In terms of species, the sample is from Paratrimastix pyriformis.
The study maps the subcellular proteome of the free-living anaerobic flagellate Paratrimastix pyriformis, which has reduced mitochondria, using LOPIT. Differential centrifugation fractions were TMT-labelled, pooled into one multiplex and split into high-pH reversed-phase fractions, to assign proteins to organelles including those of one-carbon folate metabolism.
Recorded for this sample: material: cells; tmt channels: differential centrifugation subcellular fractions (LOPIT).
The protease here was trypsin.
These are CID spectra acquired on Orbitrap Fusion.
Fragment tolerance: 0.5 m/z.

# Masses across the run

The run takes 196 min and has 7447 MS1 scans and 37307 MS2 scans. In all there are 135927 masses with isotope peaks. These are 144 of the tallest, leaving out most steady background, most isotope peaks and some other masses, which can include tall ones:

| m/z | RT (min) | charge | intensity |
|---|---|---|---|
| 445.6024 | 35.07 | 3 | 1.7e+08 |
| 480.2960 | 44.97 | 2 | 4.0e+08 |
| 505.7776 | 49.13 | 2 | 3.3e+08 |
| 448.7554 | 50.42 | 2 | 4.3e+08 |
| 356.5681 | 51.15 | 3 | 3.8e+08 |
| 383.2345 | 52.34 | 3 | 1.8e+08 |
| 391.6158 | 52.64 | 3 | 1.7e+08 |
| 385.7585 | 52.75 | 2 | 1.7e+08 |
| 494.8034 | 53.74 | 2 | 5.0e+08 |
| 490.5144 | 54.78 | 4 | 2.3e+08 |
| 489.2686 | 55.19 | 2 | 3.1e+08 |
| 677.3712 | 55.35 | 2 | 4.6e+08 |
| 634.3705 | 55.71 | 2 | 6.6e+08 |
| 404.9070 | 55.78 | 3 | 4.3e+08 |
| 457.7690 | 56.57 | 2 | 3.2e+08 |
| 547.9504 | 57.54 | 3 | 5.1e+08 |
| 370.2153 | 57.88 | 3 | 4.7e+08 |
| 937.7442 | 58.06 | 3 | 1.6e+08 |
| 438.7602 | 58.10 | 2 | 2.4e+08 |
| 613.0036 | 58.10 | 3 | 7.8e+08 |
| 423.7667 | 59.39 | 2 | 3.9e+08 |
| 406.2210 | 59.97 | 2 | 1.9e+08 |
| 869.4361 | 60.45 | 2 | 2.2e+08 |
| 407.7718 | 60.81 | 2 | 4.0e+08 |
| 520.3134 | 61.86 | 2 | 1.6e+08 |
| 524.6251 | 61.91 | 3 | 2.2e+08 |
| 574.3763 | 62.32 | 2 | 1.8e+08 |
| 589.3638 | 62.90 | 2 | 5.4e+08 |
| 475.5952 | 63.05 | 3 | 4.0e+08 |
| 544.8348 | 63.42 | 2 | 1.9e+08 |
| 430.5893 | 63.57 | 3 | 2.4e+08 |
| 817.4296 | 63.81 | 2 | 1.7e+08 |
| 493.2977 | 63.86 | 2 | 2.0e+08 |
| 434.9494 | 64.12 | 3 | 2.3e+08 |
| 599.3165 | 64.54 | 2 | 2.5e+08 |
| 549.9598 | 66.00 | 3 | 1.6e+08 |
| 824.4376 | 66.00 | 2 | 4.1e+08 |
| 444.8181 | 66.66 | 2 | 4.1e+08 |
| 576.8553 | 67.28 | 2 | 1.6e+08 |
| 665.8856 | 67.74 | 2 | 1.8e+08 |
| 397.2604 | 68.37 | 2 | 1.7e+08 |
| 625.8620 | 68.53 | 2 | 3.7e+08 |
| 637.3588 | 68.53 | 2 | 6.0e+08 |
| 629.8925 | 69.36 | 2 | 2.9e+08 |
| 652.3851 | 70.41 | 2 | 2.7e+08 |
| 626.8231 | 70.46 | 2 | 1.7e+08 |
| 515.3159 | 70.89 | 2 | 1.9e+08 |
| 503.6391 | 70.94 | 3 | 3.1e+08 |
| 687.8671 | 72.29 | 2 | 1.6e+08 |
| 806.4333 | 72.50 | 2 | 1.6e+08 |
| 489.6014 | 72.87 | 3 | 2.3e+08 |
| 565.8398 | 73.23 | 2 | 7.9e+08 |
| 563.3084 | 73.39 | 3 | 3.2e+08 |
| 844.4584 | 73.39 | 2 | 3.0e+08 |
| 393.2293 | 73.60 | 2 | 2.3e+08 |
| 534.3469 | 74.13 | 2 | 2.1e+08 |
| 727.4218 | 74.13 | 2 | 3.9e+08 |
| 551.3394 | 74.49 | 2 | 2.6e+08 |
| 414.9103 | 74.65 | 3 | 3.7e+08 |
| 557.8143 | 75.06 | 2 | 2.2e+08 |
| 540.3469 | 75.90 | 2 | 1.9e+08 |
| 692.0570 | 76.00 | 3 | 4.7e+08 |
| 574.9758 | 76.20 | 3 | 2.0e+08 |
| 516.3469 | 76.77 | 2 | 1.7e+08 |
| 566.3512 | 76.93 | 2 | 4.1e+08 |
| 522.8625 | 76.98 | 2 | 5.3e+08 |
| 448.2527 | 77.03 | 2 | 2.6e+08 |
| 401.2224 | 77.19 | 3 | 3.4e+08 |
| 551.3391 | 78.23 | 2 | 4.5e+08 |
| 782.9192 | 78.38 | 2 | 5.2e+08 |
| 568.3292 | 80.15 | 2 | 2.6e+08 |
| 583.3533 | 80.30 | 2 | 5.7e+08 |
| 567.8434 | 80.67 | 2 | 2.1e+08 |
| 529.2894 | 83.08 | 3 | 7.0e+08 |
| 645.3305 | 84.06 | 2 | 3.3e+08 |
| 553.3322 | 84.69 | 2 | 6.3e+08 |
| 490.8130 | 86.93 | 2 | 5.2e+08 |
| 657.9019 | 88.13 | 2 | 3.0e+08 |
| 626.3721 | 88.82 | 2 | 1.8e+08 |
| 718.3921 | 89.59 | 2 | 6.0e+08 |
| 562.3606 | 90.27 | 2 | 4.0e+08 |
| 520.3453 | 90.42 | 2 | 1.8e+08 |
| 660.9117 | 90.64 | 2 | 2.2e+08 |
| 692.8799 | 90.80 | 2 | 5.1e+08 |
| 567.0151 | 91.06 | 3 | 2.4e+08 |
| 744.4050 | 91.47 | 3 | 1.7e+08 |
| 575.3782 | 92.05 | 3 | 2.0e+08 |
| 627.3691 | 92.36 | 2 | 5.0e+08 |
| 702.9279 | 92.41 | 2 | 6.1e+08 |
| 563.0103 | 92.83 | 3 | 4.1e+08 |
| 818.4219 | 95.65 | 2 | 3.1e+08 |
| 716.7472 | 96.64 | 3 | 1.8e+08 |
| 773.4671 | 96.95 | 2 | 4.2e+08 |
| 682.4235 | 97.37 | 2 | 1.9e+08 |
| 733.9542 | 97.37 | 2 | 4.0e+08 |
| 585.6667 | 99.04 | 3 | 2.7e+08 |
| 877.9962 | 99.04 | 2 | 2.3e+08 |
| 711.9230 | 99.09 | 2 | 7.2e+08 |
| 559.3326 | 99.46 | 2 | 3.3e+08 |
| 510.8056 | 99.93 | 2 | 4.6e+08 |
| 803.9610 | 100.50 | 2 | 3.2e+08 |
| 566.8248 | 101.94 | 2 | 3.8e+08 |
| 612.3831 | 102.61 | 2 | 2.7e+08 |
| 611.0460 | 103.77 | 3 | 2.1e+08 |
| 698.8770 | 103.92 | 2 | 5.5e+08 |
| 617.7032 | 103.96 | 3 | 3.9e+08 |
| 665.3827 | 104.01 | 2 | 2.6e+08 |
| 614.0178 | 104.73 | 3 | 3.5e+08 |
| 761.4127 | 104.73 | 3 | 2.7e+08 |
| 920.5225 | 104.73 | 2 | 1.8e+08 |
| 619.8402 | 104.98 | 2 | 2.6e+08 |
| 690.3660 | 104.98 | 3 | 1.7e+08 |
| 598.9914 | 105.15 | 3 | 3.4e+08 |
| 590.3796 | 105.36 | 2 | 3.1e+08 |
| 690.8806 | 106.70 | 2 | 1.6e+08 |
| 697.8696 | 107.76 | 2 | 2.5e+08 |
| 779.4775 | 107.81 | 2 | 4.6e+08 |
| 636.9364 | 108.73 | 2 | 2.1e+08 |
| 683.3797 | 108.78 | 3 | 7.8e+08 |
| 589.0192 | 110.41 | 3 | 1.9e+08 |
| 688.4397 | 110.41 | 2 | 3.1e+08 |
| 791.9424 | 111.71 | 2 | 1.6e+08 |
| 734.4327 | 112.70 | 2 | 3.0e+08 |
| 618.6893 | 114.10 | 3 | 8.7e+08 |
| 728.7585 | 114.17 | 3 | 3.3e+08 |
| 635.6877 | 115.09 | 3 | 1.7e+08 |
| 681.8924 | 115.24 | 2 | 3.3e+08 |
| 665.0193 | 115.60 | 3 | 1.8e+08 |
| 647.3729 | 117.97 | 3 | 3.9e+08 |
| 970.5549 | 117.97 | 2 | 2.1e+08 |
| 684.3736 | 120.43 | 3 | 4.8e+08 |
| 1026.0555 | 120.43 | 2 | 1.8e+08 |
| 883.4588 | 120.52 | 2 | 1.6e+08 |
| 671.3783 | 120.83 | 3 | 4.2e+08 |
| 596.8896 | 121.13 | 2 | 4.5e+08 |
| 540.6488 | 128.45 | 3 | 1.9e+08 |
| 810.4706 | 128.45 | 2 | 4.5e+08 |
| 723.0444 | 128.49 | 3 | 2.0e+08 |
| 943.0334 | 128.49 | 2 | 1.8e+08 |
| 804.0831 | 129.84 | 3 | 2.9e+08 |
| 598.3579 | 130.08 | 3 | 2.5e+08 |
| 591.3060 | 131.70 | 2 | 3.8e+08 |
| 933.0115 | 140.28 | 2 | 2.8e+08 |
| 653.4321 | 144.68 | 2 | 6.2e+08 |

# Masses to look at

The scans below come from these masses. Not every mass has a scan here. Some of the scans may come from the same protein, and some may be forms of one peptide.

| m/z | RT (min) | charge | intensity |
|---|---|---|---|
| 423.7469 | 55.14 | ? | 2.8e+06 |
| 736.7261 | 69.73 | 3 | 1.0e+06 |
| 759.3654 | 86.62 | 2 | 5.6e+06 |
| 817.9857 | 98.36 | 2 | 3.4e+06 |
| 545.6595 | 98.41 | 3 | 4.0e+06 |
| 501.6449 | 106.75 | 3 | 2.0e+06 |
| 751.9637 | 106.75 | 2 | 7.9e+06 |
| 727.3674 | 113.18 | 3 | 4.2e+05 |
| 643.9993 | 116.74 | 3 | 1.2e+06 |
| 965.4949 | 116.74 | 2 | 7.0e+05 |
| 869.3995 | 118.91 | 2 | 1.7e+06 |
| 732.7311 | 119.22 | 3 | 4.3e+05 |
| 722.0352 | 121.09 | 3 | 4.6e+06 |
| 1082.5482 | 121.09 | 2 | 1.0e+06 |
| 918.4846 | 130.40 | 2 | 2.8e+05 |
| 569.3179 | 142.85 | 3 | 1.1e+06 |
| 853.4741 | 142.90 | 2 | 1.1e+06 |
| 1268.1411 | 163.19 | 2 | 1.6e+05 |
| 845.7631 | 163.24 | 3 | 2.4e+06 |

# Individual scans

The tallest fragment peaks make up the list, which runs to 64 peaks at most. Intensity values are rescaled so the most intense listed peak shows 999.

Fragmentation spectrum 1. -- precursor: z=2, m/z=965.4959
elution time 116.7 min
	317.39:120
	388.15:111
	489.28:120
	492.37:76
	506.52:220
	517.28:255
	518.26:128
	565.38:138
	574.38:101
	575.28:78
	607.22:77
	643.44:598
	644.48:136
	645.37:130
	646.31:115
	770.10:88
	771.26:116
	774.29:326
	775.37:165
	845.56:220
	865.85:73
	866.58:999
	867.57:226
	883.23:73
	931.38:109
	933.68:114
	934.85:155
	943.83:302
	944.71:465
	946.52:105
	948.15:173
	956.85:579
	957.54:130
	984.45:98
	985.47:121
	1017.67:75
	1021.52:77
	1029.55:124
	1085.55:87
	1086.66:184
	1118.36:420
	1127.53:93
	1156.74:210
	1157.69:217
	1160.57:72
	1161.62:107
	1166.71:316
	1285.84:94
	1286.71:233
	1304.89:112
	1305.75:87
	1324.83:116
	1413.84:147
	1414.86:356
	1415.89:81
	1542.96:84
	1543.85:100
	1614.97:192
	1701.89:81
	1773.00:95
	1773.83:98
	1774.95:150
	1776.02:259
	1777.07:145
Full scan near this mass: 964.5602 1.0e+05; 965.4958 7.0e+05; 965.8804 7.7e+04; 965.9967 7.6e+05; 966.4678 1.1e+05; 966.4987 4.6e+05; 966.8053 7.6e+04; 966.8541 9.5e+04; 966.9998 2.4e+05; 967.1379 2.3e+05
Possible identities:
  [TMT6plex]-SAEGAEATTLYTLMSR, probability 99%
Source protein: aspartyl aminopeptidase (PAPYR_2883, A0ABQ8UV87)
Fragment matches: 317.39 (b1), 388.15 (b2), 489.28 (a3 or y4-NH3), 506.52 (y4), 517.28 (b3), 574.38 (b4), 607.22 (y5), 643.44 (y11++), 774.29 (b6), 775.37 (b6 M+1), 845.56 (b7), 866.58 (y7-NH3), 867.57 (y7-NH3 M+1), 946.52 (b8), 956.85 (parent-H2O++), 984.45 (y8), 1029.55 (b9-H2O), 1085.55 (y9), 1156.74 (y10), 1160.57 (b10), 1285.84 (y11), 1413.84 (y13), 1542.96 (y14), 1543.85 (y14 M+1)

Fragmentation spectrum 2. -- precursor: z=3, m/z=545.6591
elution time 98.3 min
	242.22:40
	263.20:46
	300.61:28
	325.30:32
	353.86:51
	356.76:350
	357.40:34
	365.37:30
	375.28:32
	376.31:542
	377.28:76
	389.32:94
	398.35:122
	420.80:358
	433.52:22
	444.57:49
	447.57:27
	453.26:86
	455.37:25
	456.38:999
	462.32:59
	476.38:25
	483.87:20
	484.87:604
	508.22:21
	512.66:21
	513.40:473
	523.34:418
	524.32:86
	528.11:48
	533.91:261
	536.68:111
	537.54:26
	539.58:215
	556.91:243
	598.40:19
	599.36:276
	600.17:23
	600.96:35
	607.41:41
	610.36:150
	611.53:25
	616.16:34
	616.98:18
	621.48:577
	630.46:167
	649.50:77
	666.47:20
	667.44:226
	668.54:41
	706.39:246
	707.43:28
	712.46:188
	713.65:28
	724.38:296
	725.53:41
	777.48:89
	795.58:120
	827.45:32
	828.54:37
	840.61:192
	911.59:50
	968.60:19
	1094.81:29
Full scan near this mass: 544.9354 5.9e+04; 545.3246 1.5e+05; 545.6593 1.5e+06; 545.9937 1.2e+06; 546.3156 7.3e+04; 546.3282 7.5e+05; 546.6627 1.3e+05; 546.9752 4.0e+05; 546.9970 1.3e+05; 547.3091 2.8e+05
Possible identities:
  [TMT6plex]-ALGGALQAGGSFK[TMT6plex], probability 99%
Source protein: aspartyl aminopeptidase (PAPYR_2883, A0ABQ8UV87)
Fragment matches: 356.76 (b6++), 376.31 (y1), 377.28 (y1 M+1), 389.32 (y6-H2O++), 398.35 (y6++), 420.80 (b7++), 453.26 (b3-H2O or y7-H2O++), 456.38 (b8++), 462.32 (y7++), 484.87 (b9++), 513.40 (b10++), 523.34 (y2), 524.32 (y2 M+1), 539.58 (parent-H2O+++), 556.91 (b11++), 599.36 (b5), 600.17 (b5 M+1), 610.36 (y3), 621.48 (b12-H2O++), 630.46 (b12++), 667.44 (y4), 668.54 (y4 M+1), 706.39 (y5-H2O), 712.46 (b6), 713.65 (b6 M+1), 724.38 (y5), 725.53 (y5 M+1), 777.48 (y6-H2O), 795.58 (y6), 840.61 (b7), 911.59 (b8), 968.60 (b9)

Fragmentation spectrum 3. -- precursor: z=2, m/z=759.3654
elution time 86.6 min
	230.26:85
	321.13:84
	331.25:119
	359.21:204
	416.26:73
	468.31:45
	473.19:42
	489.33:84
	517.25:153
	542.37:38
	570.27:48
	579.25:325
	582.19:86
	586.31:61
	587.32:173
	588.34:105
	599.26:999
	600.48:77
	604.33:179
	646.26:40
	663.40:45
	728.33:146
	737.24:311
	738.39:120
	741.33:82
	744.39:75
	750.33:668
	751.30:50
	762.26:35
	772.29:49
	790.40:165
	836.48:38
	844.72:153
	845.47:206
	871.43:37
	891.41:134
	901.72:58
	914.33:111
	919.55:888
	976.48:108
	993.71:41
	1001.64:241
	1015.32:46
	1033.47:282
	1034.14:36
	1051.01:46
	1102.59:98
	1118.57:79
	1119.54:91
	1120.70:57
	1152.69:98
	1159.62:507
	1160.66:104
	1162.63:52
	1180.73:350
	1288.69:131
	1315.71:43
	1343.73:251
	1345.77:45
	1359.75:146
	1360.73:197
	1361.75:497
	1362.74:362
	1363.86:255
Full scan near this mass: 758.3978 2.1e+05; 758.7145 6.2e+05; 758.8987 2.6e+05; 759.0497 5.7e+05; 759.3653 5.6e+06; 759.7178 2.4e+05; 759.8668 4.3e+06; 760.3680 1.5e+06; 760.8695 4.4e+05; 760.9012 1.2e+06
Possible identities:
  [TMT6plex]-EGTSWEGGFYR, probability 99%
Source protein: SUMO-conjugating enzyme UBC9-B (PAPYR_1927, A0ABQ8USH7)
Fragment matches: 321.13 (y2-NH3), 331.25 (a1), 359.21 (b1), 416.26 (b2), 468.31 (y3-NH3), 489.33 (a3), 517.25 (b3), 542.37 (y4), 582.19 (y5-NH3), 586.31 (b4-H2O), 587.32 (b4-NH3), 599.26 (y5), 604.33 (b4), 728.33 (y6), 750.33 (parent-H2O++), 772.29 (b5-H2O), 790.40 (b5), 891.41 (a6), 914.33 (y7), 919.55 (b6), 976.48 (b7), 1001.64 (y8), 1033.47 (b8), 1102.59 (y9), 1159.62 (y10), 1160.66 (y10 M+1), 1162.63 (b9-H2O), 1180.73 (b9), 1315.71 (a10), 1343.73 (b10)

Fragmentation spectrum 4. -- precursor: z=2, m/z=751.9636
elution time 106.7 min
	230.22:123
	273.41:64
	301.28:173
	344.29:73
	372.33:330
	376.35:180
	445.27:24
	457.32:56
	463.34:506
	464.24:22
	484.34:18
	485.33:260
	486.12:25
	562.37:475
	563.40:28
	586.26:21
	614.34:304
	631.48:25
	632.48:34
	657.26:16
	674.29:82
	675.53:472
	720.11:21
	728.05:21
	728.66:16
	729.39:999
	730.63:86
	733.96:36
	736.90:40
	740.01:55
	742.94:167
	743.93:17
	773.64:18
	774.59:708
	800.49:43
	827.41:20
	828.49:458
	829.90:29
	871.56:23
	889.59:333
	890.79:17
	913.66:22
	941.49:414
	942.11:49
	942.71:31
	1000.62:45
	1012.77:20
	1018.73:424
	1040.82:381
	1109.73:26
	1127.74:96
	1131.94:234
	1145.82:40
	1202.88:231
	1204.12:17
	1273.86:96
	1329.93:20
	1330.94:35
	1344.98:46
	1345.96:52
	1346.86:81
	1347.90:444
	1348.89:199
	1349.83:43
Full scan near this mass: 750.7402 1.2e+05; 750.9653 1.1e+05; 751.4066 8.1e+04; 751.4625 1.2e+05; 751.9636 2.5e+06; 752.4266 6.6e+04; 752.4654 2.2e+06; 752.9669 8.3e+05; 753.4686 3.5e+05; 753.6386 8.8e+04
Possible identities:
  [TMT6plex]-AAIEDVIVSK[TMT6plex], probability 99%
Source protein: Uncharacterized protein (PAPYR_11591, A0ABQ8U3E5)
Fragment matches: 273.41 (a1), 301.28 (b1), 344.29 (a2), 372.33 (b2), 376.35 (y1), 457.32 (a3), 463.34 (y2), 464.24 (y2 M+1), 485.33 (b3), 562.37 (y3), 563.40 (y3 M+1), 614.34 (b4), 675.53 (y4), 729.39 (b5), 742.94 (parent-H2O++), 774.59 (y5), 800.49 (a6), 828.49 (b6), 871.56 (y6-H2O), 889.59 (y6), 890.79 (y6 M+1), 913.66 (a7), 941.49 (b7), 1000.62 (y7-H2O), 1012.77 (a8), 1018.73 (y7), 1040.82 (b8), 1109.73 (b9-H2O), 1127.74 (b9), 1131.94 (y8), 1202.88 (y9)

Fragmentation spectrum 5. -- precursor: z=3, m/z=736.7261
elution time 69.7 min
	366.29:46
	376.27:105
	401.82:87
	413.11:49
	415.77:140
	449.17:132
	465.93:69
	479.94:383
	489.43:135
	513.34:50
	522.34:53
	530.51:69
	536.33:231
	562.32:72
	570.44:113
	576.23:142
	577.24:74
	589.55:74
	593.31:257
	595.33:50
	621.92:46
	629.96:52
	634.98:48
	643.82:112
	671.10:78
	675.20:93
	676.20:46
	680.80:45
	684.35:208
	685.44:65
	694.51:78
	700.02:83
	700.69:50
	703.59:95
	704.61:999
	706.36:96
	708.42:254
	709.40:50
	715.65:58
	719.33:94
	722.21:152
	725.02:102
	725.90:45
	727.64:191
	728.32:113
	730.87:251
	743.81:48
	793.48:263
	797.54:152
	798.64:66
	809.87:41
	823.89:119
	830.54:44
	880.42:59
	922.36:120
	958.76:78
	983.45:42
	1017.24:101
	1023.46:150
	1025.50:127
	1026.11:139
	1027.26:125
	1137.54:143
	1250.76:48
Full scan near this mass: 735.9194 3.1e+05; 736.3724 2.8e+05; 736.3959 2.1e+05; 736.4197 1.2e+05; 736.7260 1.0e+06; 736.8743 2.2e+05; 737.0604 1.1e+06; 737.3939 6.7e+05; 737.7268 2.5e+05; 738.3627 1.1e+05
Possible identities:
  [TMT6plex]-K[TMT6plex]SGVQLNTEAC[Carbamidomethyl]IGC[Carbamidomethyl]GR, probability 99%
Source protein: Mercury methyltransferase HgcAB (PAPYR_7512, A0ABQ8UI74)
Fragment matches: 366.29 (b3++), 415.77 (b4++), 449.17 (y4), 479.94 (b5++), 536.33 (b6++), 562.32 (y5), 593.31 (b7++), 634.98 (b8-H2O++), 643.82 (b8++), 680.80 (y12-H2O++), 708.42 (b9++), 722.21 (y6), 793.48 (y7), 823.89 (b11++), 830.54 (b4), 880.42 (b12++), 922.36 (y8), 958.76 (b5), 1023.46 (y9), 1137.54 (y10)

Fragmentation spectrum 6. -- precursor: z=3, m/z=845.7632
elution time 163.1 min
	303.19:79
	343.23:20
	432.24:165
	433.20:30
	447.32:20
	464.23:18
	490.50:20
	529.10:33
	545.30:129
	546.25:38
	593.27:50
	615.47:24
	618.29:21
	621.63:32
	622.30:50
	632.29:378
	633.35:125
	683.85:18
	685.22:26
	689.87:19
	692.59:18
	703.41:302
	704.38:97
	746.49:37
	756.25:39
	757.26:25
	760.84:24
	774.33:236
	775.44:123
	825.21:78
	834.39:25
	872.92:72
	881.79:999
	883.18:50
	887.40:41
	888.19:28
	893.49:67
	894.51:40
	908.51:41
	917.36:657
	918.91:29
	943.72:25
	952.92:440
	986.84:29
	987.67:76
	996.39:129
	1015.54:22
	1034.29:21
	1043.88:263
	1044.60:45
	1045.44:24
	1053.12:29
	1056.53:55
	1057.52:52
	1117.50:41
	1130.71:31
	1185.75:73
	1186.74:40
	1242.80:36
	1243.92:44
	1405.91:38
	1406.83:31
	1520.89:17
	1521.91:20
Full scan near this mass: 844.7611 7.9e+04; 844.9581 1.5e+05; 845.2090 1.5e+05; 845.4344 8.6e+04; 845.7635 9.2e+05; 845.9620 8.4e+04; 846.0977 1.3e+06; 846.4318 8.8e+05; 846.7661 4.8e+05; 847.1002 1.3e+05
Possible identities:
  [TMT6plex]-LFQQFYEGYDQLAASIEQR, probability 99%
Source protein: aspartyl aminopeptidase (PAPYR_2883, A0ABQ8UV87)
Fragment matches: 303.19 (y2), 343.23 (b1), 432.24 (y3), 433.20 (y3 M+1), 545.30 (y4), 546.25 (y4 M+1), 618.29 (b3), 632.29 (y5), 633.35 (y5 M+1), 703.41 (y6), 704.38 (y6 M+1), 746.49 (b4), 760.84 (b10++), 774.33 (y7), 775.44 (y7 M+1), 881.79 (b12++), 887.40 (y8), 893.49 (b5), 894.51 (b5 M+1), 917.36 (b13++), 952.92 (b14++), 996.39 (b15++), 1015.54 (y9), 1043.88 (b16-H2O++ or b16-NH3++), 1056.53 (b6), 1130.71 (y10), 1185.75 (b7), 1186.74 (b7 M+1)

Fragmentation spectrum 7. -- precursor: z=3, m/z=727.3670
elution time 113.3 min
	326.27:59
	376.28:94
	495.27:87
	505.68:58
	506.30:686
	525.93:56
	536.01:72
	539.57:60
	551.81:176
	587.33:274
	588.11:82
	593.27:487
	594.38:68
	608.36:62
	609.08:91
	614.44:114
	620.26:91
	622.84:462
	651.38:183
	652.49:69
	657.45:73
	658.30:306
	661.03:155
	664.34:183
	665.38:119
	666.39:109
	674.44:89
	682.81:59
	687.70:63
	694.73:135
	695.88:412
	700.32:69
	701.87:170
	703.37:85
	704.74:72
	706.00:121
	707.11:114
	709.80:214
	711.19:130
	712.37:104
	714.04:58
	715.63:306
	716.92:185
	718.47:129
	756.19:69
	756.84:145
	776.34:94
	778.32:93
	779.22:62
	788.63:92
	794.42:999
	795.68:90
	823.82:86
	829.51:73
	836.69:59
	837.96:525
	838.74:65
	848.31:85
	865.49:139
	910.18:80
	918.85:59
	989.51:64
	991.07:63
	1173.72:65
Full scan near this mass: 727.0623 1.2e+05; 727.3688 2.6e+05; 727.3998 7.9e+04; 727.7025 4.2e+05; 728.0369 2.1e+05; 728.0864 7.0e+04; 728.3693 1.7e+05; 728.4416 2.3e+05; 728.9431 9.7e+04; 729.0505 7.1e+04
Possible identities:
  [TMT6plex]-AVDVPDYLAAASNASPSM[Oxidation]R, probability 99%
Source protein: Mercury methyltransferase HgcAB (PAPYR_7512, A0ABQ8UI74)
Fragment matches: 495.27 (y10-H2O++ or b7++), 506.30 (y4), 587.33 (b9++ or y12-H2O++), 593.27 (y5), 594.38 (y5 M+1), 614.44 (b4), 622.84 (b10++), 658.30 (b11++), 664.34 (y6), 701.87 (b12++), 778.32 (y7), 794.42 (b14++), 837.96 (b15++), 865.49 (y8), 989.51 (b7), 1173.72 (b9)

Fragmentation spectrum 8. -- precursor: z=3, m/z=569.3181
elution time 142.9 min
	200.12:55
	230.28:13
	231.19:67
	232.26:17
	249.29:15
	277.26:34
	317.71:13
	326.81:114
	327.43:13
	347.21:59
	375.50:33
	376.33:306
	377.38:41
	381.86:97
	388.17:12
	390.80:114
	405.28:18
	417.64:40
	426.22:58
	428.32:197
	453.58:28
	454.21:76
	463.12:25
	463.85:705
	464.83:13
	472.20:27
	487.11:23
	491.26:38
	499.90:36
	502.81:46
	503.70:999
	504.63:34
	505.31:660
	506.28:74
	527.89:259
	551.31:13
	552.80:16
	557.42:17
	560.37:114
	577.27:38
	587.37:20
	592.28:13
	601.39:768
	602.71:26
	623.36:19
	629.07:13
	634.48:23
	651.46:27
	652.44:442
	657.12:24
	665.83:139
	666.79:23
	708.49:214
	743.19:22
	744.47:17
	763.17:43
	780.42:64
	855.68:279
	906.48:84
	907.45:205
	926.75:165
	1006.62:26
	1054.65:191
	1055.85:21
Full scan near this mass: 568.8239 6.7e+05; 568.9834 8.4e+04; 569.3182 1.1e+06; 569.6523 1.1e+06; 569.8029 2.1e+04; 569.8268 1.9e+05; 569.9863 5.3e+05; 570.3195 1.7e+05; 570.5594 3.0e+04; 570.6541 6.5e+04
Possible identities:
  [TMT6plex]-LYAMFAQFEK[TMT6plex], probability 99%
Source protein: Uncharacterized protein (PAPYR_11591, A0ABQ8U3E5)
Fragment matches: 326.81 (y3++), 376.33 (y1), 377.38 (y1 M+1), 390.80 (y4++), 426.22 (y5++), 428.32 (b5++), 463.85 (b6++), 499.90 (y6++), 505.31 (y2), 527.89 (b7++), 560.37 (b3-NH3), 577.27 (b3), 634.48 (y3-H2O), 652.44 (y3), 665.83 (b9++), 708.49 (b4), 780.42 (y4), 855.68 (b5), 926.75 (b6), 1054.65 (b7), 1055.85 (b7 M+1)

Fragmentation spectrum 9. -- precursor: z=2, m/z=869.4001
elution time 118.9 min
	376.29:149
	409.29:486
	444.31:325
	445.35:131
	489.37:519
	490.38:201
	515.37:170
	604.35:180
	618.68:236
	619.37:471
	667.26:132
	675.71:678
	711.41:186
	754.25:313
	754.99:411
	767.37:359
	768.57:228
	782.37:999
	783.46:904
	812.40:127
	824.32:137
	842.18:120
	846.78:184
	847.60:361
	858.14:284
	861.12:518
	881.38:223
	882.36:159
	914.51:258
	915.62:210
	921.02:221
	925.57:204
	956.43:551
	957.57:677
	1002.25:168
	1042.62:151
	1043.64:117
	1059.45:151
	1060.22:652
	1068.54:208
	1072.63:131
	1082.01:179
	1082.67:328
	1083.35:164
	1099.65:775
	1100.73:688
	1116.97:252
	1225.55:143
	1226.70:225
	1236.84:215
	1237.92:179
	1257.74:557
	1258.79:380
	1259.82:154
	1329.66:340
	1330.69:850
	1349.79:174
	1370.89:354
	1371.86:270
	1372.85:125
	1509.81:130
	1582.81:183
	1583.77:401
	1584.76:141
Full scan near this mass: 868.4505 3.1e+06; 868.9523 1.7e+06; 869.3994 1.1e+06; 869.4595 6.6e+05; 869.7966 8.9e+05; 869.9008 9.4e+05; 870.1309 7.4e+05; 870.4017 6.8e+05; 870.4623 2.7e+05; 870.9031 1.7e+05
Possible identities:
  [TMT6plex]-C[Carbamidomethyl]NYDVWFDYAR, probability 25%
  another sequence or form, probability 75%
Source protein: Uncharacterized protein (PAPYR_11591, A0ABQ8U3E5), if the peptide is right
Fragment matches: 409.29 (y3), 667.26 (b3), 782.37 (b4), 881.38 (b5), 882.36 (b5 M+1), 956.43 (y7), 1329.66 (b8)

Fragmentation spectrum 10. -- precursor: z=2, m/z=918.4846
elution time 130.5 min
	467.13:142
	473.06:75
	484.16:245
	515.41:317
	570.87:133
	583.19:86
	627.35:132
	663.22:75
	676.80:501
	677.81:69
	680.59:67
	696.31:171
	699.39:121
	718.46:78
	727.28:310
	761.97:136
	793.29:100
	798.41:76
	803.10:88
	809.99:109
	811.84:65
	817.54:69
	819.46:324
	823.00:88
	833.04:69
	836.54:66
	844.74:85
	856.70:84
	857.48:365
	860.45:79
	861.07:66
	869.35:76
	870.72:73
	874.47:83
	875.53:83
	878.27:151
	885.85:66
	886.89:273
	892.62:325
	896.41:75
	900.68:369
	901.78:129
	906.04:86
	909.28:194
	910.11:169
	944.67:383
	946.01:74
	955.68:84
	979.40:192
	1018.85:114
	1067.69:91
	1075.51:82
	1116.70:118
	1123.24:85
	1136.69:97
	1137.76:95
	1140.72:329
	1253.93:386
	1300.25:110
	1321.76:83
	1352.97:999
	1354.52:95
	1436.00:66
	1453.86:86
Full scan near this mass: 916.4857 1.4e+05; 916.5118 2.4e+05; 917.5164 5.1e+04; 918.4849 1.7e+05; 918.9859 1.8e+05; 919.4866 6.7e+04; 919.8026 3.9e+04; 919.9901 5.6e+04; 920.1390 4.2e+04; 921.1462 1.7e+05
Possible identities:
  [TMT6plex]-LGDPSSASPVLVTSNY, probability 99%
Source protein: Mercury methyltransferase HgcAB (PAPYR_7512, A0ABQ8UI74)
Fragment matches: 484.16 (y4), 515.41 (b3), 583.19 (y5), 696.31 (y6), 699.39 (b5), 857.48 (b7), 874.47 (y8-H2O), 875.53 (y8-NH3), 892.62 (y8), 944.67 (b8), 979.40 (y9), 1140.72 (b10), 1253.93 (b11), 1321.76 (y13), 1352.97 (b12), 1436.00 (b13-H2O), 1453.86 (b13)

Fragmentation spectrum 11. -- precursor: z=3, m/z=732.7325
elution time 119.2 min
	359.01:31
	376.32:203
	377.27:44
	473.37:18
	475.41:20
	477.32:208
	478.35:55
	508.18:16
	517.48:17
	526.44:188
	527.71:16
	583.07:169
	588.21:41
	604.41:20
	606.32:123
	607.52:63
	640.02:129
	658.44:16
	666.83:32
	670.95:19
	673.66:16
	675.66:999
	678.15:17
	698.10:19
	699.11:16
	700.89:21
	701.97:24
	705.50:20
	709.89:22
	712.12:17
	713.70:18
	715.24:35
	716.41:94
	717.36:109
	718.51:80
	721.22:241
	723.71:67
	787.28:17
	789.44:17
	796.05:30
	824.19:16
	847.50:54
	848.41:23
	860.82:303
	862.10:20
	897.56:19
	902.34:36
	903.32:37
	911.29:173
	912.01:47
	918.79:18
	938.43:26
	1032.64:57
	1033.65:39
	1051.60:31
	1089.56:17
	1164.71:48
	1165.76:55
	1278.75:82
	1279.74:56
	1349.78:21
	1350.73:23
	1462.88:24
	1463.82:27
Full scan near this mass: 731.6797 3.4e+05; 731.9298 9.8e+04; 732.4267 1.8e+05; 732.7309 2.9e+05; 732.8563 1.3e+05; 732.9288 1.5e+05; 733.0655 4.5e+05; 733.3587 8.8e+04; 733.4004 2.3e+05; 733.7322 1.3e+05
Possible identities:
  [TMT6plex]-GTMASM[Oxidation]NLINAIQETK[TMT6plex], probability 50%
  [TMT6plex]-GTM[Oxidation]ASMNLINAIQETK[TMT6plex], probability 45%
Source protein: Mercury methyltransferase HgcAB (PAPYR_7512, A0ABQ8UI74)
Fragment matches under the best match: 376.32 (y1), 377.27 (y1 M+1), 477.32 (y2), 478.35 (y2 M+1), 526.44 (b8++), 583.07 (b9++), 606.32 (y3), 640.02 (b10++), 675.66 (b11++), 716.41 (y4-H2O), 717.36 (y4-NH3), 796.05 (b13++), 847.50 (y5), 848.41 (y5 M+1), 860.82 (b14++), 911.29 (b15++), 938.43 (b7), 1032.64 (y7), 1033.65 (y7 M+1), 1051.60 (b8), 1164.71 (b9), 1278.75 (b10), 1279.74 (b10 M+1), 1349.78 (b11), 1462.88 (b12), 1463.82 (b12 M+1)

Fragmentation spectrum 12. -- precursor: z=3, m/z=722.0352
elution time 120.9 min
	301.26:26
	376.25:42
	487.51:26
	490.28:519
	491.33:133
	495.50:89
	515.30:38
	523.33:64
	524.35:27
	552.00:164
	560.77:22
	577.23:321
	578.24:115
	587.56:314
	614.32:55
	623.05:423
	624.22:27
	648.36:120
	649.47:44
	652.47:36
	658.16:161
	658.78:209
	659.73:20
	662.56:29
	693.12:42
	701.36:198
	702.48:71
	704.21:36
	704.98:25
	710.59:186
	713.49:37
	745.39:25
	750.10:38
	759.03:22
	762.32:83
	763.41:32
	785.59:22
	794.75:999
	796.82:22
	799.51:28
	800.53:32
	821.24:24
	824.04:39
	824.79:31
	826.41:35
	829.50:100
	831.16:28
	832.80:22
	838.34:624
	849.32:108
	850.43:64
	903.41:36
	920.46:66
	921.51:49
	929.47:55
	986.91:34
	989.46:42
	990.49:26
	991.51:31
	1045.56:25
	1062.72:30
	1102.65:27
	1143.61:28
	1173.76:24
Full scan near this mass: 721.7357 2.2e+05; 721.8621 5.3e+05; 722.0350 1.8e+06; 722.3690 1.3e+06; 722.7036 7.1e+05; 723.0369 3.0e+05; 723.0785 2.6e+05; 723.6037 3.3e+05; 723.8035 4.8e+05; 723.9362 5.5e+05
Compared with scan 7, this peptide measures about 16.00 Da lighter. The peaks in common include scan 7's b4, b7, b10++, b11++, b14++ and b15++. Shifted by that mass: scan 7's y4 to 490.28, y5 to 577.23, y6 to 648.36, y7 to 762.32, y8 to 849.32.
Possible identities:
  [TMT6plex]-AVDVPDYLAAASNASPSMR, probability 99%
Source protein: Mercury methyltransferase HgcAB (PAPYR_7512, A0ABQ8UI74)
Fragment matches: 301.26 (b1), 490.28 (y4), 491.33 (y4 M+1), 515.30 (b3), 552.00 (b8++), 577.23 (y5), 578.24 (y5 M+1), 587.56 (b9++), 614.32 (b4), 623.05 (b10++), 648.36 (y6), 658.78 (b11++), 762.32 (y7), 763.41 (y7 M+1), 794.75 (b14++), 826.41 (b6), 838.34 (b15++), 849.32 (y8), 850.43 (y8 M+1), 903.41 (y9-NH3), 920.46 (y9), 921.51 (y9 M+1), 989.46 (b7), 990.49 (b7 M+1), 991.51 (y10), 1102.65 (b8)

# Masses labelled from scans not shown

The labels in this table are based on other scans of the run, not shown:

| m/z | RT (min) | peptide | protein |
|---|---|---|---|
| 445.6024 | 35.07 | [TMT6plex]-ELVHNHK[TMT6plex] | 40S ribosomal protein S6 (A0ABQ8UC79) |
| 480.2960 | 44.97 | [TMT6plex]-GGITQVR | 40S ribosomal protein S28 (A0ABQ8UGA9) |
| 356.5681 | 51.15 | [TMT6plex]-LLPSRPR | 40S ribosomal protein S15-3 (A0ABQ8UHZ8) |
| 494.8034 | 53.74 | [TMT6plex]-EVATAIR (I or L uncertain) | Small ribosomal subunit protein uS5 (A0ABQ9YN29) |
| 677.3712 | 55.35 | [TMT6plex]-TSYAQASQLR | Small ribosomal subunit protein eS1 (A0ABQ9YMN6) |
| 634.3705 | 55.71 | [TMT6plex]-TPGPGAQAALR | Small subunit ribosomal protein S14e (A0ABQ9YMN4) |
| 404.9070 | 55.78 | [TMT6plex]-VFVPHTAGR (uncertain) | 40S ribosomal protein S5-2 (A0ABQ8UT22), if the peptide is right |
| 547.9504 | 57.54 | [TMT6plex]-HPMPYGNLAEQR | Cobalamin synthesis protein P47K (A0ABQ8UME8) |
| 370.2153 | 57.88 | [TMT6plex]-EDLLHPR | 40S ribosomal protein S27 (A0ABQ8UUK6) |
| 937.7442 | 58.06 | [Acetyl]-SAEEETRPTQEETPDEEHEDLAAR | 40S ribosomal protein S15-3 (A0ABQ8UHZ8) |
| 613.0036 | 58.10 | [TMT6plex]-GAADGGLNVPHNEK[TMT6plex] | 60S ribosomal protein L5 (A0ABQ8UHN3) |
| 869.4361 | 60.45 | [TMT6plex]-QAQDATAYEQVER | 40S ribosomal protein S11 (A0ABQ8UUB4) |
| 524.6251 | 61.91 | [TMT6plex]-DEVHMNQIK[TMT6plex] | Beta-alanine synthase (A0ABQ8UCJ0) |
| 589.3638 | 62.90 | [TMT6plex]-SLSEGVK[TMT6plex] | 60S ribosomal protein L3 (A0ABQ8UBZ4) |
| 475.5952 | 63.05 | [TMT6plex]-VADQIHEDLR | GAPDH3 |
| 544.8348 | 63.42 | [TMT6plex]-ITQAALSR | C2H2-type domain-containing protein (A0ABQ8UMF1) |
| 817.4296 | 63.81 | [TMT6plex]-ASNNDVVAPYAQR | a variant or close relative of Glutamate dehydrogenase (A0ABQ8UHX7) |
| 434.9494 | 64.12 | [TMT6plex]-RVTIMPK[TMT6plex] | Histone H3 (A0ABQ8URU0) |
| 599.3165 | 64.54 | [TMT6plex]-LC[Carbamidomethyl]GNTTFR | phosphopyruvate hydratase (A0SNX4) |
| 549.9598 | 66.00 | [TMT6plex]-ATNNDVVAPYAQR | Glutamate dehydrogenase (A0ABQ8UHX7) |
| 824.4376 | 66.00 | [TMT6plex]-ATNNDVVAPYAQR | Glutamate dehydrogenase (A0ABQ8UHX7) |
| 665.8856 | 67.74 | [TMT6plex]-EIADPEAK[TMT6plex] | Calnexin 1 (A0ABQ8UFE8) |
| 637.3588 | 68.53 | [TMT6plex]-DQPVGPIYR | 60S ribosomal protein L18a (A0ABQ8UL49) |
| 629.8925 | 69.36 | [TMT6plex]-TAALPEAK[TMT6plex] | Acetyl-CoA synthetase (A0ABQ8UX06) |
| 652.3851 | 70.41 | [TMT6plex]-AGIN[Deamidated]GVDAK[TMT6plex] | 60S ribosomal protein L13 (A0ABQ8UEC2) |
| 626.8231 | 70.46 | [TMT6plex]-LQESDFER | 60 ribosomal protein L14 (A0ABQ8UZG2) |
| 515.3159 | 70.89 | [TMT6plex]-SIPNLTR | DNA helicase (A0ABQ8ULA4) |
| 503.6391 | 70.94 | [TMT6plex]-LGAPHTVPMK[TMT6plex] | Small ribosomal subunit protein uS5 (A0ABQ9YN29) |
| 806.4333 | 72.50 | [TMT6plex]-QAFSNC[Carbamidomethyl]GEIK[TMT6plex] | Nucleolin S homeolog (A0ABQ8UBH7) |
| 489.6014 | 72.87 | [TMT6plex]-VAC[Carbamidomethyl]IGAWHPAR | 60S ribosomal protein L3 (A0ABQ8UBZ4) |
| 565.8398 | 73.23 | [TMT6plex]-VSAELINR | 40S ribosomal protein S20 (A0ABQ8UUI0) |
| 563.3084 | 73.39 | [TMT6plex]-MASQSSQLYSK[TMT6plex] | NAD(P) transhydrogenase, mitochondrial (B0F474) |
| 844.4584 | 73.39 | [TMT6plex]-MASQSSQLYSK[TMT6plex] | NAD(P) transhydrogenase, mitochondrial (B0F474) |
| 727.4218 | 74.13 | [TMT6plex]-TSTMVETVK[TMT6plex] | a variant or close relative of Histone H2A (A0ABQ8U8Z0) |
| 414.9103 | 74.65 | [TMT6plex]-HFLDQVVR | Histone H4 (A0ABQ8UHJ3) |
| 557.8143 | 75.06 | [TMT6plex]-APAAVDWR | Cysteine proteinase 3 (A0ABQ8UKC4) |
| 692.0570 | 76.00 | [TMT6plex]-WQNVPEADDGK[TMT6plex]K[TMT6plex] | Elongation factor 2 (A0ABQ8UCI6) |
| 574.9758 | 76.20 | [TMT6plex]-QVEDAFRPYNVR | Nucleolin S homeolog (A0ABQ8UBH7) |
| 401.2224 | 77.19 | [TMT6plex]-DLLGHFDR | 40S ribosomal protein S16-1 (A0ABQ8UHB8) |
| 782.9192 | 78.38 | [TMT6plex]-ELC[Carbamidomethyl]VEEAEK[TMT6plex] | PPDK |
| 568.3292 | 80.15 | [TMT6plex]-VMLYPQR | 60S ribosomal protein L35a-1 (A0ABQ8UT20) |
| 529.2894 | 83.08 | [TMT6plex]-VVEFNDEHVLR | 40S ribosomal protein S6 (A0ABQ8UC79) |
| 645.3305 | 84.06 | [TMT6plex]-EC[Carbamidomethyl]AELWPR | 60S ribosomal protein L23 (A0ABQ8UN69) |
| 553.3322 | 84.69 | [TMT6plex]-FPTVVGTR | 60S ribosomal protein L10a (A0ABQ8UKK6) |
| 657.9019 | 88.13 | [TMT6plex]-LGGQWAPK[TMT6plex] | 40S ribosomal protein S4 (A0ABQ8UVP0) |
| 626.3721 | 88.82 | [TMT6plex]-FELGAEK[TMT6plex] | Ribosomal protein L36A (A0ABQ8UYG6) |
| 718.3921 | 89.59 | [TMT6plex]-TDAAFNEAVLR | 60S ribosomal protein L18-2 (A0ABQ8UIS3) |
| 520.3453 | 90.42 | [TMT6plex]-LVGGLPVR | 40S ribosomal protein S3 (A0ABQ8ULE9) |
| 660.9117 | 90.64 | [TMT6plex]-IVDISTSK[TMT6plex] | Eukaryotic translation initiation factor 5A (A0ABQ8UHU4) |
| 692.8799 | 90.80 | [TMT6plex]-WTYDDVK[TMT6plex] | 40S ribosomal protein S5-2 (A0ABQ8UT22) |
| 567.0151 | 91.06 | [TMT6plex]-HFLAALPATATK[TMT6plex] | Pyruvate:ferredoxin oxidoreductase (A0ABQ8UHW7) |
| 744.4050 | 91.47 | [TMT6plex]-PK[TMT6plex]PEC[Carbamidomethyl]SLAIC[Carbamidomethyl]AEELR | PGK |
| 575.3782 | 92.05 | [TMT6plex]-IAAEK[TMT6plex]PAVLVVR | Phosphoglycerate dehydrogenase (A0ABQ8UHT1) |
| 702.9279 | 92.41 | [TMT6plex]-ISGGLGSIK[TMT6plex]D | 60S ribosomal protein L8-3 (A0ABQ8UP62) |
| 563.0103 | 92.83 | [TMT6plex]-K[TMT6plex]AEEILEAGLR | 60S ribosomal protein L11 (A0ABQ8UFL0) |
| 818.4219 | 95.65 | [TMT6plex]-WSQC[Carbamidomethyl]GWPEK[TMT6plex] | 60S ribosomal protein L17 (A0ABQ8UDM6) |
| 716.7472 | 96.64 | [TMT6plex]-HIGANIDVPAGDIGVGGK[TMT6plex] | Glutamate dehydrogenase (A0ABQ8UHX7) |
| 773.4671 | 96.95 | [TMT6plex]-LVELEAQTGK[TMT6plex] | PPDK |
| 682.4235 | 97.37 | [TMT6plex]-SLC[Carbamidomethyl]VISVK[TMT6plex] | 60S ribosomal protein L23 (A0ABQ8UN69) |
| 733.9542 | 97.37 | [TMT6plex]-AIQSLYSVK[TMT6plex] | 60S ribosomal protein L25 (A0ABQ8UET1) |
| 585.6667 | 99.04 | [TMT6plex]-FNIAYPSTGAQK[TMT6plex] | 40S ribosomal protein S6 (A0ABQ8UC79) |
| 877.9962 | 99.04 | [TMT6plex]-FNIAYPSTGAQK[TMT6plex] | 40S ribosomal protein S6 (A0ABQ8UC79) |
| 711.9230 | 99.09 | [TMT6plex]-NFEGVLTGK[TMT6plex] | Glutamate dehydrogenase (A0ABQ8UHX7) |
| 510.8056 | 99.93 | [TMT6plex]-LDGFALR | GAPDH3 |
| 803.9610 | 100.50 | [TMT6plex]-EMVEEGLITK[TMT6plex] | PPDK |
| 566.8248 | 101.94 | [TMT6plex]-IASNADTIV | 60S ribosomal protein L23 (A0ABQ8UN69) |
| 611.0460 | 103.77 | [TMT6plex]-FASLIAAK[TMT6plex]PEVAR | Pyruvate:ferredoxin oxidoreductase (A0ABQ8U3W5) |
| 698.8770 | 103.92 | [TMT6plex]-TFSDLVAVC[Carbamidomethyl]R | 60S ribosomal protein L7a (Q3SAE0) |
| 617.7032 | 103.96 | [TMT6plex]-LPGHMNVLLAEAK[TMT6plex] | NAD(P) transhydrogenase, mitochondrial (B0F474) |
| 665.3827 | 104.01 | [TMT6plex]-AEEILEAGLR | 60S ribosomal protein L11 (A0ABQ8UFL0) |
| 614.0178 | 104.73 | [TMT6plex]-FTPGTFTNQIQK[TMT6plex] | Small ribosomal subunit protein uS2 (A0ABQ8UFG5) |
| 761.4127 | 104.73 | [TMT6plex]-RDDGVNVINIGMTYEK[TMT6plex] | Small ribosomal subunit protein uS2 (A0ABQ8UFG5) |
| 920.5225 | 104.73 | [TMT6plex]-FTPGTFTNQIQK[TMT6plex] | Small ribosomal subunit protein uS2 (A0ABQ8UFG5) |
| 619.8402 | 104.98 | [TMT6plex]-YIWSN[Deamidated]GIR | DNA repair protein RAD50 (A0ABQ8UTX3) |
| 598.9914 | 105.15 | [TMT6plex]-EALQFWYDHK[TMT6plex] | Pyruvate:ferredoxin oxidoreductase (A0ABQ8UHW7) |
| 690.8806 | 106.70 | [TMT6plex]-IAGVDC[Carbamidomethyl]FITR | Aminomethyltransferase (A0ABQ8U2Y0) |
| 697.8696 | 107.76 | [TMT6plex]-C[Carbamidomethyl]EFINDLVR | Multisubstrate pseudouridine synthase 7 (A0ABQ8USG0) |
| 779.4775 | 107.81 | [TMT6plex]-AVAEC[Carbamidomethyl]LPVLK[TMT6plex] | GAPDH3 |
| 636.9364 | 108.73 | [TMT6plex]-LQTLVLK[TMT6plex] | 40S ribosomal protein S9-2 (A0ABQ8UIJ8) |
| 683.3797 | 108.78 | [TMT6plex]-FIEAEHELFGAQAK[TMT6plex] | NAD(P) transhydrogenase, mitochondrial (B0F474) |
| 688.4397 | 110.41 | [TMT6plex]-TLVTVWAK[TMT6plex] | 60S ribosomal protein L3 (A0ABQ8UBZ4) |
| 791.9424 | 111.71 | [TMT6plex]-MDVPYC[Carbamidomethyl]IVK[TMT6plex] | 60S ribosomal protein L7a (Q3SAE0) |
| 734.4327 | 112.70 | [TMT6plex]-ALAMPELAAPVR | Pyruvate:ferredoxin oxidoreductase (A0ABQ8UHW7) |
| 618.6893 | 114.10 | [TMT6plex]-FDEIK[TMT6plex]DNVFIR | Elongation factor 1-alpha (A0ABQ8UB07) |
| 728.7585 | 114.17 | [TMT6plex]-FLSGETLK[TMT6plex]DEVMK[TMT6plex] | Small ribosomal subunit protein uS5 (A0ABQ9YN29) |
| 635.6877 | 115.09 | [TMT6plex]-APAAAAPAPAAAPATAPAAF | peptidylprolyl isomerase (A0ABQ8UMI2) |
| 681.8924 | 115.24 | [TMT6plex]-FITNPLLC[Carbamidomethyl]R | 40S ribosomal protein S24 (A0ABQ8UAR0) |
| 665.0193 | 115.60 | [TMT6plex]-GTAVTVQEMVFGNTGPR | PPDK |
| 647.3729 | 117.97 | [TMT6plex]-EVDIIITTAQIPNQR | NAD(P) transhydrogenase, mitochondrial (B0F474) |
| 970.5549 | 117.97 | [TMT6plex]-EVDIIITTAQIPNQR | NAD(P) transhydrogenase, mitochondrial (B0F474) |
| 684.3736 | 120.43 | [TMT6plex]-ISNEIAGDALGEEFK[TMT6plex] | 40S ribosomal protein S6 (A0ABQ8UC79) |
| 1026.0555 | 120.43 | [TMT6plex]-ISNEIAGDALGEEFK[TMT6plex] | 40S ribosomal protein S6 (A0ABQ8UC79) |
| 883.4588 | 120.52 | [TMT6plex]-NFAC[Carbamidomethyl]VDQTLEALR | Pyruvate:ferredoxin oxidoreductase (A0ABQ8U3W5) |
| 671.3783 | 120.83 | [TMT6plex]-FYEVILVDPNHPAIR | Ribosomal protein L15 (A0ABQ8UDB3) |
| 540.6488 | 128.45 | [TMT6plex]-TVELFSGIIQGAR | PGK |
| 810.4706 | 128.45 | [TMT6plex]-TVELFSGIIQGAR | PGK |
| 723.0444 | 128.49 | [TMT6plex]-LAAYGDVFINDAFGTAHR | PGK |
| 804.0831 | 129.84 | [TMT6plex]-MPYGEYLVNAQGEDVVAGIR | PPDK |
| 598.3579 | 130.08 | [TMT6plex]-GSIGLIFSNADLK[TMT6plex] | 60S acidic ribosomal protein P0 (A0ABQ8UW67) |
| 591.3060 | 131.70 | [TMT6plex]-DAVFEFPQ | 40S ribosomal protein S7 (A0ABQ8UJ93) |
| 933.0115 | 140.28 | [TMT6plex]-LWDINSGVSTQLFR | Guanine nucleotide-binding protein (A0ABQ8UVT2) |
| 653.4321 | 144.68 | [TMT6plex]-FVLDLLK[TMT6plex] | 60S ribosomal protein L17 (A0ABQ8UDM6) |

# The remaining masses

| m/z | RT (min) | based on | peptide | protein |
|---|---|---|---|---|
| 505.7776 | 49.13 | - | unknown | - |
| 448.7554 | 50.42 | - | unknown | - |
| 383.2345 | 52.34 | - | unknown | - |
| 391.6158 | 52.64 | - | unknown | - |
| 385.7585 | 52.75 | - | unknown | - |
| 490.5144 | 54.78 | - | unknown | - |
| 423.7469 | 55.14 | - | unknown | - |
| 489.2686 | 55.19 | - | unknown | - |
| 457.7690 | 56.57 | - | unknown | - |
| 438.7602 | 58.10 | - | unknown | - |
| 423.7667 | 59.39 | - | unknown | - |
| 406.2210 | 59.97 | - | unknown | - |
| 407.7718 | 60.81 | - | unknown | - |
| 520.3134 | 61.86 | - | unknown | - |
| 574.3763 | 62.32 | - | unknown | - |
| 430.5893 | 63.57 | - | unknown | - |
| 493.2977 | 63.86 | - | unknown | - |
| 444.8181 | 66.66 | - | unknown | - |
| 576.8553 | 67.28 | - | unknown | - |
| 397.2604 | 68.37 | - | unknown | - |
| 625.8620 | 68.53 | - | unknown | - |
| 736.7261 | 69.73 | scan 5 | [TMT6plex]-K[TMT6plex]SGVQLNTEAC[Carbamidomethyl]IGC[Carbamidomethyl]GR | Mercury methyltransferase HgcAB (A0ABQ8UI74) |
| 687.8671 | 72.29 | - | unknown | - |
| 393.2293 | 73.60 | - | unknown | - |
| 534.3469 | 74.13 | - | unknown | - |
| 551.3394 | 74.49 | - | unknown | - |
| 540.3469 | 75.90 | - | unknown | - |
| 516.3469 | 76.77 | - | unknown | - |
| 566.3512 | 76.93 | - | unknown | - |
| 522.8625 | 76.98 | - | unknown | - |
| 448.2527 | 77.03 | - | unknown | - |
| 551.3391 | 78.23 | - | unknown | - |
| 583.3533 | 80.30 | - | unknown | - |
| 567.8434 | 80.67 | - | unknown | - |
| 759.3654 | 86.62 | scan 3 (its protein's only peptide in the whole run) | [TMT6plex]-EGTSWEGGFYR | SUMO-conjugating enzyme UBC9-B (A0ABQ8USH7) (rests on one peptide) |
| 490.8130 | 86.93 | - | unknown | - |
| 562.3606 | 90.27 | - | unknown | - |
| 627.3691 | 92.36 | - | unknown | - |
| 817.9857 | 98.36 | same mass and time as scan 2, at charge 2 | [TMT6plex]-ALGGALQAGGSFK[TMT6plex] | aspartyl aminopeptidase (A0ABQ8UV87) |
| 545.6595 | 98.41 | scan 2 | [TMT6plex]-ALGGALQAGGSFK[TMT6plex] | aspartyl aminopeptidase (A0ABQ8UV87) |
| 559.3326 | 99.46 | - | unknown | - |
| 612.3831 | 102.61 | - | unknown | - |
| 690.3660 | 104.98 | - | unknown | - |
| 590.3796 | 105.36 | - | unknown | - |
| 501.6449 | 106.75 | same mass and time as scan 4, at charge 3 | [TMT6plex]-AAIEDVIVSK[TMT6plex] | Uncharacterized protein (A0ABQ8U3E5) |
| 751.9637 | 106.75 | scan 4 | [TMT6plex]-AAIEDVIVSK[TMT6plex] | Uncharacterized protein (A0ABQ8U3E5) |
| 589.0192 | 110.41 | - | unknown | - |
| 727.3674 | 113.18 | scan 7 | [TMT6plex]-AVDVPDYLAAASNASPSM[Oxidation]R | Mercury methyltransferase HgcAB (A0ABQ8UI74) |
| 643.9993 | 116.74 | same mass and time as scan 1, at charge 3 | [TMT6plex]-SAEGAEATTLYTLMSR | aspartyl aminopeptidase (A0ABQ8UV87) |
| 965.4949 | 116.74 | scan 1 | [TMT6plex]-SAEGAEATTLYTLMSR | aspartyl aminopeptidase (A0ABQ8UV87) |
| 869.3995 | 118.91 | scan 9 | [TMT6plex]-C[Carbamidomethyl]NYDVWFDYAR (only a guess) | Uncharacterized protein (A0ABQ8U3E5), if the peptide is right |
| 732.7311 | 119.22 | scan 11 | [TMT6plex]-GTMASM[Oxidation]NLINAIQETK[TMT6plex] (site uncertain) | Mercury methyltransferase HgcAB (A0ABQ8UI74) |
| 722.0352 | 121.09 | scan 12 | [TMT6plex]-AVDVPDYLAAASNASPSMR | Mercury methyltransferase HgcAB (A0ABQ8UI74) |
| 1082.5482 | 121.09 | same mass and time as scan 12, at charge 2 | [TMT6plex]-AVDVPDYLAAASNASPSMR | Mercury methyltransferase HgcAB (A0ABQ8UI74) |
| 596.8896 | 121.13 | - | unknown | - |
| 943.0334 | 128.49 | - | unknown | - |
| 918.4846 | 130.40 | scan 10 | [TMT6plex]-LGDPSSASPVLVTSNY | Mercury methyltransferase HgcAB (A0ABQ8UI74) |
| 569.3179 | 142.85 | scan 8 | [TMT6plex]-LYAMFAQFEK[TMT6plex] | Uncharacterized protein (A0ABQ8U3E5) |
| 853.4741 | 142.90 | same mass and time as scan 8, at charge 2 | [TMT6plex]-LYAMFAQFEK[TMT6plex] | Uncharacterized protein (A0ABQ8U3E5) |
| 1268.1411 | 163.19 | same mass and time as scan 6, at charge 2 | [TMT6plex]-LFQQFYEGYDQLAASIEQR | aspartyl aminopeptidase (A0ABQ8UV87) |
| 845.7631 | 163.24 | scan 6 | [TMT6plex]-LFQQFYEGYDQLAASIEQR | aspartyl aminopeptidase (A0ABQ8UV87) |

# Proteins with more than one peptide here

- Scans 1, 2 and 6: 3 peptides of aspartyl aminopeptidase (PAPYR_2883, A0ABQ8UV87). These scans cover residues 62-74, 278-293 and 425-443 of its 445 residues.
- Scans 4 and 8: 2 peptides of Uncharacterized protein (PAPYR_11591, A0ABQ8U3E5). These scans cover residues 277-286 and 292-301 of its 692 residues. Scan 9 may belong here too.
- Scans 5, 7, 10, 11 and 12: 4 peptides of Mercury methyltransferase HgcAB (PAPYR_7512, A0ABQ8UI74). These scans cover residues 55-70, 105-120, 160-178 and 346-361 of its 432 residues.